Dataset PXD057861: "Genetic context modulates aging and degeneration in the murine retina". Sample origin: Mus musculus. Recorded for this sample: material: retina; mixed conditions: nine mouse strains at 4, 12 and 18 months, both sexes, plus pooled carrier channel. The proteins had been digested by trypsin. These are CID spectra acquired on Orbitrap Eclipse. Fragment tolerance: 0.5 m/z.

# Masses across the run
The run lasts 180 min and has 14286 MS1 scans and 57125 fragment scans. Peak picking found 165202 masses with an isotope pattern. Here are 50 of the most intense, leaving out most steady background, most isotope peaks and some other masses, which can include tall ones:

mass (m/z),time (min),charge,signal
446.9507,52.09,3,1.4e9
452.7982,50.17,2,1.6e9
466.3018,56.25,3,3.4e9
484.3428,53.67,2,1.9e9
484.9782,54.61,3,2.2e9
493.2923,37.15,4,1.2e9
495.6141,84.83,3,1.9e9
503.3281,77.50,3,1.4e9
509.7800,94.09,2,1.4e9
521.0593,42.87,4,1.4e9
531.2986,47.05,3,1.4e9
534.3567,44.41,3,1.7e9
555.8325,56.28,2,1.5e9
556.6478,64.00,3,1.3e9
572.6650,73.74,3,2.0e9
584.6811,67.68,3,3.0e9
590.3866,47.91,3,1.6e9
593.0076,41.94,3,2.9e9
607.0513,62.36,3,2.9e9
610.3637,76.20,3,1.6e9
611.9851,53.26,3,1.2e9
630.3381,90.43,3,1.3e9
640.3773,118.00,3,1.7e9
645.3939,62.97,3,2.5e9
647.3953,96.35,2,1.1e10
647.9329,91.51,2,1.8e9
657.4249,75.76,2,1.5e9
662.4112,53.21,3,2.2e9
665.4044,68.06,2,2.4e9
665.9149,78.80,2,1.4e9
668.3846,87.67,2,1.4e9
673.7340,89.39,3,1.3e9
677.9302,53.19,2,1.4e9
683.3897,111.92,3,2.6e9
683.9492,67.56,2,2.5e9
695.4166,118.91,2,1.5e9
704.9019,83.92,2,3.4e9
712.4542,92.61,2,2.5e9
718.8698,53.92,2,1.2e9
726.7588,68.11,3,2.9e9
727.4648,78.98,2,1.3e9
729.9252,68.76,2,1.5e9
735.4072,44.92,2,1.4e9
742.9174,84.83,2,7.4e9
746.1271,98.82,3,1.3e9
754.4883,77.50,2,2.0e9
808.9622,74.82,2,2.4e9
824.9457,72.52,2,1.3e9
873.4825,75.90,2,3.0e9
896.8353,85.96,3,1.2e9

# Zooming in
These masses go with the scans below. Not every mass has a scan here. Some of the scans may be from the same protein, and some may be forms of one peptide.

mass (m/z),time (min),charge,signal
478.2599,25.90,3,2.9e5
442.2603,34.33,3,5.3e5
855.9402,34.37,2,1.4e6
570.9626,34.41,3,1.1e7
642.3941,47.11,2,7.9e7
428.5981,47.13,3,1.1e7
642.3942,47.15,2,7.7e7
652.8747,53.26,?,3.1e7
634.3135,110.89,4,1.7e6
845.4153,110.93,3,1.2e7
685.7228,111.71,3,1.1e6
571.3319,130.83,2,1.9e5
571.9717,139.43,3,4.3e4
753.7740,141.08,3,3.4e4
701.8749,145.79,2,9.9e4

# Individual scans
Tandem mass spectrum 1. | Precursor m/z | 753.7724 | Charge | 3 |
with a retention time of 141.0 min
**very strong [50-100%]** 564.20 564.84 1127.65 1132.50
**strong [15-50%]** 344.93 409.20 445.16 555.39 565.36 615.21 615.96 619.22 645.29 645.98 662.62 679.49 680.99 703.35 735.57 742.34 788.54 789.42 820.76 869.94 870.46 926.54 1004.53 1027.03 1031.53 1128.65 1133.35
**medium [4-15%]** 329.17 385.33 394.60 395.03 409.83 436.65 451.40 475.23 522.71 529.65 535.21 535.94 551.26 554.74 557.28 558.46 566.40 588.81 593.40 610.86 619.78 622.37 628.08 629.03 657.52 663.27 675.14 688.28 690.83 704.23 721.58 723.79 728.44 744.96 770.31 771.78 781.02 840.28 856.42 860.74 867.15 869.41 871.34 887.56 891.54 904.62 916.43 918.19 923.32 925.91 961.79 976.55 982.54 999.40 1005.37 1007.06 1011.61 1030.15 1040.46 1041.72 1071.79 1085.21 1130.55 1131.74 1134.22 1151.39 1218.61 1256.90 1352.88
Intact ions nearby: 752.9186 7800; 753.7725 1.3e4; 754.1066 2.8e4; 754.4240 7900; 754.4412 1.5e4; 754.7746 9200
Shortlist:
- (tmtpro)-GILSITDQPPLVQAIFSR, 0.99
Labelled peaks: 409.20 = y3; 475.23 = b2; 564.20 = y10^2+; 593.40 = y5; 703.35 = y6-H2O; 704.23 = y6-H2O isotope; 788.54 = b5; 869.94 = b14^2+; 926.54 = b15^2+; 976.55 = a7; 1004.53 = b7; 1005.37 = b7 isotope; 1127.65 = y10; 1128.65 = y10 isotope; 1132.50 = b8; 1133.35 = b8 isotope

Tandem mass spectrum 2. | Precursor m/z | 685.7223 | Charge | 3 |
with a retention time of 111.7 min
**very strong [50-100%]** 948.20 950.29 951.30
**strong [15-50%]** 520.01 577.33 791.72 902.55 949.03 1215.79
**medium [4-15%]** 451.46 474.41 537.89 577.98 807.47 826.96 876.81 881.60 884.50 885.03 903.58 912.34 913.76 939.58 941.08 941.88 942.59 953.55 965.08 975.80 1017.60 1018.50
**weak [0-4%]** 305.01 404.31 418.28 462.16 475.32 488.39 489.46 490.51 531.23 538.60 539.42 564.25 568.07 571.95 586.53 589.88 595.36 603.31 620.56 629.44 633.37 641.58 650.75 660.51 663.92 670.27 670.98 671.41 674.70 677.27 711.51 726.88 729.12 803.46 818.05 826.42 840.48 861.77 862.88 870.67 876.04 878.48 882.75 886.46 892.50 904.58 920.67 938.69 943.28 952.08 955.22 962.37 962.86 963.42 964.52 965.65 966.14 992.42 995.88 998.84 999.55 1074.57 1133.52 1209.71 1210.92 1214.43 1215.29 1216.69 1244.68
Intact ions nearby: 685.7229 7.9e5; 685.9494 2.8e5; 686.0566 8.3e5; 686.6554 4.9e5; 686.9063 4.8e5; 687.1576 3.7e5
Shortlist:
- (tmtpro)-VSK(tmtpro)DDWLEWLR, 0.99
Labelled peaks: 404.31 = b1; 474.41 = y3; 475.32 = y3 isotope; 520.01 = b4^2+; 577.33 = b5^2+; 603.31 = y4; 791.72 = b8^2+; 826.42 = y10^2+; 902.55 = y6; 941.08 = b10^2+; 1017.60 = y7; 1018.50 = y7 isotope

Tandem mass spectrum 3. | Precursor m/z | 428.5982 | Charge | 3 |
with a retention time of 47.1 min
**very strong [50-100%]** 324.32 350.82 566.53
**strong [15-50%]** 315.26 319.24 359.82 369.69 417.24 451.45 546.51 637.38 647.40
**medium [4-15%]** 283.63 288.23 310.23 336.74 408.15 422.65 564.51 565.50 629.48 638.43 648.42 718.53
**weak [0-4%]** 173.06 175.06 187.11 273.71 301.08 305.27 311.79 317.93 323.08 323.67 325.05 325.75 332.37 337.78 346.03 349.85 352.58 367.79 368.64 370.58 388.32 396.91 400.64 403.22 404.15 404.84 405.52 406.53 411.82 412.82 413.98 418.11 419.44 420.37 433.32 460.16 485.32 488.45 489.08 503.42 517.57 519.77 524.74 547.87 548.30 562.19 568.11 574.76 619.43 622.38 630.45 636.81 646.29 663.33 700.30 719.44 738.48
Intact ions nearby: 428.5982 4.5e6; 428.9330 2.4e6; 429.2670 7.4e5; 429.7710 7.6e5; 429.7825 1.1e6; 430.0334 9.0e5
Shortlist:
- (tmtpro)-LTGAADK(tmtpro), 0.98
Labelled peaks: 283.63 = y2^2+; 315.26 = b4-H2O^2+; 319.24 = y3^2+; 324.32 = b4^2+; 350.82 = b5-H2O^2+; 359.82 = b5^2+; 408.15 = b6-H2O^2+; 417.24 = b6^2+; 422.65 = p-H2O^3+; 451.45 = y1; 566.53 = y2; 629.48 = b4-H2O; 630.45 = b4-H2O isotope; 637.38 = y3; 638.43 = y3 isotope; 647.40 = b4; 648.42 = b4 isotope; 718.53 = b5; 719.44 = b5 isotope

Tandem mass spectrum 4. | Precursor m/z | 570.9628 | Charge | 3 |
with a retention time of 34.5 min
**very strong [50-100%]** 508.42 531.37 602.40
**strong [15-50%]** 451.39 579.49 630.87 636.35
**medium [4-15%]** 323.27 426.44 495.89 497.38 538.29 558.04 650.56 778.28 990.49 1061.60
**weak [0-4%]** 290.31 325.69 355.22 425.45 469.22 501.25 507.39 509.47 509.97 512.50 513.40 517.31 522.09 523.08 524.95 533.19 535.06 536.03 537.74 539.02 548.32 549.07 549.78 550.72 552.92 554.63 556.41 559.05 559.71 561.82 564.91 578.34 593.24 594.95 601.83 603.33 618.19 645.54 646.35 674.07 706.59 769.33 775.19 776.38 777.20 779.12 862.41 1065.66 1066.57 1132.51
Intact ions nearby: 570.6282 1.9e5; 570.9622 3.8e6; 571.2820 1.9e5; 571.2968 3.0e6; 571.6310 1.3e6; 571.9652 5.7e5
Shortlist:
- (ac)-AEQHGAPEQAAAGK(tmtpro), 0.99
Labelled peaks: 425.45 = y6^2+; 451.39 = y1; 495.89 = b9^2+; 508.42 = y2; 509.47 = y2 isotope; 531.37 = b10^2+; 579.49 = y3; 602.40 = y10^2+ or b12^2+; 630.87 = b13^2+; 636.35 = b6; 650.56 = y4; 862.41 = b8; 990.49 = b9; 1061.60 = b10

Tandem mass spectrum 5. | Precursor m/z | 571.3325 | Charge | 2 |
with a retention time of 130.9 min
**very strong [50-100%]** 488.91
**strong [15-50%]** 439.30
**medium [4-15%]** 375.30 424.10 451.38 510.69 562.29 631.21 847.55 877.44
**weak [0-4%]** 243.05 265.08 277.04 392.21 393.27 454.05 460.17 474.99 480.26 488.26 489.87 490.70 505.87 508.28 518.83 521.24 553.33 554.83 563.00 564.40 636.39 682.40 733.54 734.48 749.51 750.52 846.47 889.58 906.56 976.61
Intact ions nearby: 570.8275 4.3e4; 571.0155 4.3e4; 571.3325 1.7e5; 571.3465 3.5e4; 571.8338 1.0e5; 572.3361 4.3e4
Shortlist:
- (tmtpro)-SPFLQVF, 0.99
Labelled peaks: 265.08 = y2; 375.30 = y3-H2O; 488.26 = y4-H2O; 562.29 = p-H2O^2+; 749.51 = b4; 750.52 = b4 isotope; 877.44 = b5

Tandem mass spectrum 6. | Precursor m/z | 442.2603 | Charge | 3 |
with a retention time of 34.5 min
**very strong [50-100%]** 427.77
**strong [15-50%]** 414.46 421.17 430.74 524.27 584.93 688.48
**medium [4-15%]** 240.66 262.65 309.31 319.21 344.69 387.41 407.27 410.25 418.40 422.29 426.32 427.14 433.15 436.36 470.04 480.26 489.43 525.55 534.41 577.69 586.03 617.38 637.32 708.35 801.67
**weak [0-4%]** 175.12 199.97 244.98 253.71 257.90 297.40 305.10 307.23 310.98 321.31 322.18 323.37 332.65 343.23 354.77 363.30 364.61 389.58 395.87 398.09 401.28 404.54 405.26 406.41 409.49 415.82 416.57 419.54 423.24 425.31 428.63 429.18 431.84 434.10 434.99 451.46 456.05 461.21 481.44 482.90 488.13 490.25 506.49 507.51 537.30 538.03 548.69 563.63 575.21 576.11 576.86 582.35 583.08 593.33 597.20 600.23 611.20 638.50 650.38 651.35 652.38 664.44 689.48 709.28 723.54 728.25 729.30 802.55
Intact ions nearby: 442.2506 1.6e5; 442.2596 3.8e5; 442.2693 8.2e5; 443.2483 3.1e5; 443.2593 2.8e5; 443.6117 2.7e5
Shortlist:
- (tmtpro)-ALQALHDPR, 0.45
- (tmtpro)-ALQLAHDPR, 0.30
- something else, 0.25
Labelled peaks (top candidate): 175.12 = y1; 262.65 = y4^2+; 309.31 = b3^2+; 319.21 = y5^2+; 354.77 = y6^2+; 387.41 = y3; 436.36 = p-H2O^3+; 470.04 = b6^2+; 489.43 = b2; 490.25 = b2 isotope; 524.27 = y4; 617.38 = b3; 637.32 = y5; 638.50 = y5 isotope; 688.48 = b4; 689.48 = b4 isotope; 708.35 = y6; 709.28 = y6 isotope; 801.67 = b5; 802.55 = b5 isotope

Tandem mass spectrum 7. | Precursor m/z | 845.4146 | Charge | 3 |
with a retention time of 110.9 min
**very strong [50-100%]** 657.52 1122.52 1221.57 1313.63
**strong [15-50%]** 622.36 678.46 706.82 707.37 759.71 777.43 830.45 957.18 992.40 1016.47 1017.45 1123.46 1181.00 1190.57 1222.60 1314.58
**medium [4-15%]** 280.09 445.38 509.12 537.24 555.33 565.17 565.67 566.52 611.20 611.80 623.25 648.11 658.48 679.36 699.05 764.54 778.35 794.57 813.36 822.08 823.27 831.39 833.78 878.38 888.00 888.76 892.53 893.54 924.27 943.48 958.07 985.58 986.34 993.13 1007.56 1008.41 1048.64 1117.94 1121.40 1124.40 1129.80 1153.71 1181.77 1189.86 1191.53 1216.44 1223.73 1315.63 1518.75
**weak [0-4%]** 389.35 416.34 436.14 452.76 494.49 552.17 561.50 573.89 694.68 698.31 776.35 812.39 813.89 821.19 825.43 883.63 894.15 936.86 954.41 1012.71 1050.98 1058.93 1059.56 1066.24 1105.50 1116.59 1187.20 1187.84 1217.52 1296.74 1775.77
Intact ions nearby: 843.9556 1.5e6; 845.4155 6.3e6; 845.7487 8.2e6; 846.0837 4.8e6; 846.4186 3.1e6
Shortlist:
- (tmtpro)-MEIVDDDVPSLWAHGFQDR, 0.99
Labelled peaks: 537.24 = a2; 565.67 = y9^2+; 622.36 = y5; 623.25 = y5 isotope; 657.52 = y11^2+; 678.46 = b3; 679.36 = b3 isotope; 706.82 = y12^2+; 759.71 = b11^2+; 764.54 = y13^2+; 777.43 = b4; 778.35 = b4 isotope; 812.39 = y7-H2O; 822.08 = y14^2+; 830.45 = y7; 831.39 = y7 isotope; 892.53 = b5; 893.54 = b5 isotope; 957.18 = b14^2+; 985.58 = y17^2+ or b15^2+; 1007.56 = b6; 1008.41 = b6 isotope; 1016.47 = y8; 1017.45 = y8 isotope; 1122.52 = b7; 1123.46 = b7 isotope; 1181.00 = b18^2+; 1221.57 = b8; 1222.60 = b8 isotope; 1313.63 = y11; 1314.58 = y11 isotope; 1518.75 = b11

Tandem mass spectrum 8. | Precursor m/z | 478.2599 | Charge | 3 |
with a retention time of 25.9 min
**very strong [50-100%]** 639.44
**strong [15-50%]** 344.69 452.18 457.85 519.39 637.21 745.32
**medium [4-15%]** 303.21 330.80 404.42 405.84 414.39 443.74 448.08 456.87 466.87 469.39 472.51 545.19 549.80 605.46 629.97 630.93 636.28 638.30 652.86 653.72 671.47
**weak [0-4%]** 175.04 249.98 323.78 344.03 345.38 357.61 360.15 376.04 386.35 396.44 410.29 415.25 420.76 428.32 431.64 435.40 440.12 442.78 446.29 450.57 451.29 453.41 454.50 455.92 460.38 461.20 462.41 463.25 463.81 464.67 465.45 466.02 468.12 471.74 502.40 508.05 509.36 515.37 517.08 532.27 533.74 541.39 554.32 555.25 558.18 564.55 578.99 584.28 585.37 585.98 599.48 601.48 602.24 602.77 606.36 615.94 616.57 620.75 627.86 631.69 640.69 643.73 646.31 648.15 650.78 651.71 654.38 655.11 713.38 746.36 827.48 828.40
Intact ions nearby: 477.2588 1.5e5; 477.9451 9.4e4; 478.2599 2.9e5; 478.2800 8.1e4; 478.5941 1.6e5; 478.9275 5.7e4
Shortlist: not identified

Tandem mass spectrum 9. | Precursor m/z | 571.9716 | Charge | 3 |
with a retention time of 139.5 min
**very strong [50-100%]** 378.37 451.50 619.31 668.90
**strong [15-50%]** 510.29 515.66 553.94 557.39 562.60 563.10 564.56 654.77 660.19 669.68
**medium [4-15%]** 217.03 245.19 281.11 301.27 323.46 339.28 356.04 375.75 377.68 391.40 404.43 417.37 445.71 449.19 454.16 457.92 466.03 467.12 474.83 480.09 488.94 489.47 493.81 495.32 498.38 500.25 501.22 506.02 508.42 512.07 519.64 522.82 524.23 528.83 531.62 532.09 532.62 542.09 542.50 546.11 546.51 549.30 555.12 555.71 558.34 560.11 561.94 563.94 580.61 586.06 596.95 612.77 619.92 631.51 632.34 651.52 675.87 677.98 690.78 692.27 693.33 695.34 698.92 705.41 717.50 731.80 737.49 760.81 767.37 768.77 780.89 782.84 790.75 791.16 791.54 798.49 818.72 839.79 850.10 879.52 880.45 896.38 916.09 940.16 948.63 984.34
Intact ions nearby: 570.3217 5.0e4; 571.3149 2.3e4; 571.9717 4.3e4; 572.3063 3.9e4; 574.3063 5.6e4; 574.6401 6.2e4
Shortlist:
- (tmtpro)-VLDVSNSFAVPFD, 0.90
Labelled peaks: 281.11 = y2; 378.37 = y3; 404.43 = b1; 489.47 = a2; 510.29 = b7^2+; 619.31 = b9^2+; 632.34 = b3; 660.19 = b10-H2O^2+; 668.90 = b10^2+; 695.34 = y6; 717.50 = b11^2+; 791.16 = b12^2+; 896.38 = y8

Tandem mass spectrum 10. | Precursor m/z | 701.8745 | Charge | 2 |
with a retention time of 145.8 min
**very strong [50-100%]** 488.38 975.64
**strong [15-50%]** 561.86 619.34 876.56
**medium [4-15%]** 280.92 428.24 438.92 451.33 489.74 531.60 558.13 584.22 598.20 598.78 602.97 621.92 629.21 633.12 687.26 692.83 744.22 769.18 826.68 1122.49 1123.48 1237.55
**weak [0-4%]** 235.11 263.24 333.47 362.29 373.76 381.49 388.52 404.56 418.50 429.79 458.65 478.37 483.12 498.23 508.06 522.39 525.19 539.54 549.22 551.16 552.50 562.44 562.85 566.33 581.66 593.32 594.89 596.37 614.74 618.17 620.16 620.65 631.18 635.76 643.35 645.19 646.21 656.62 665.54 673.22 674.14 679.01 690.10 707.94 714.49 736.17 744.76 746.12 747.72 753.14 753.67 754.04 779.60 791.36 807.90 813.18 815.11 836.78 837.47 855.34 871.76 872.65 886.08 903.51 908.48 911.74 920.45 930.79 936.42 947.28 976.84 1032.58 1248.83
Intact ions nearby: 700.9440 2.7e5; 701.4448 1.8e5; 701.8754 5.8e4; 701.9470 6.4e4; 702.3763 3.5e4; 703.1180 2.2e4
Shortlist:
- (tmtpro)-LLSEEVFDF, 0.99
Labelled peaks: 263.24 = y2-H2O; 280.92 = y2; 418.50 = b1; 428.24 = y3; 531.60 = b2; 876.56 = b5; 975.64 = b6; 976.84 = b6 isotope; 1122.49 = b7; 1123.48 = b7 isotope; 1237.55 = b8

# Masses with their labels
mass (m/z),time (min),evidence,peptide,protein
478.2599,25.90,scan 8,no label,-
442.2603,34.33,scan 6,(tmtpro)-ALQALHDPR (only a guess),-
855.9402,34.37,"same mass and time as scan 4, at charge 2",(ac)-AEQHGAPEQAAAGK(tmtpro),Crybb3
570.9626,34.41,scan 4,(ac)-AEQHGAPEQAAAGK(tmtpro),Crybb3
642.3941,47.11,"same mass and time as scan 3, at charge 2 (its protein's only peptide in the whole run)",(tmtpro)-LTGAADK(tmtpro),Bbox1 (rests on one peptide)
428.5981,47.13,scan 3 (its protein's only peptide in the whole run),(tmtpro)-LTGAADK(tmtpro),Bbox1 (rests on one peptide)
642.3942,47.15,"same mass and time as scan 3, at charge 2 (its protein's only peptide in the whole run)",(tmtpro)-LTGAADK(tmtpro),Bbox1 (rests on one peptide)
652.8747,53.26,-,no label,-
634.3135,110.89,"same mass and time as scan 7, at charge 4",(tmtpro)-MEIVDDDVPSLWAHGFQDR,Crybb3
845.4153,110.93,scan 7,(tmtpro)-MEIVDDDVPSLWAHGFQDR,Crybb3
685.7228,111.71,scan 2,(tmtpro)-VSK(tmtpro)DDWLEWLR,Mtor
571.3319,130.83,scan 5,(tmtpro)-SPFLQVF,Sec23a (or a close relative)
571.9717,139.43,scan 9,(tmtpro)-VLDVSNSFAVPFD,Psmd7
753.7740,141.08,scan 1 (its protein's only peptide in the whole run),(tmtpro)-GILSITDQPPLVQAIFSR,Ankrd52 (rests on one peptide)
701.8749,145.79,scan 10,(tmtpro)-LLSEEVFDF,Xpo1

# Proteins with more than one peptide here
- Scans 4 and 7: 2 peptides of Beta-crystallin B3 (Crybb3, Q9JJU9). These scans cover residues 2-15 and 129-147 of its 211 residues.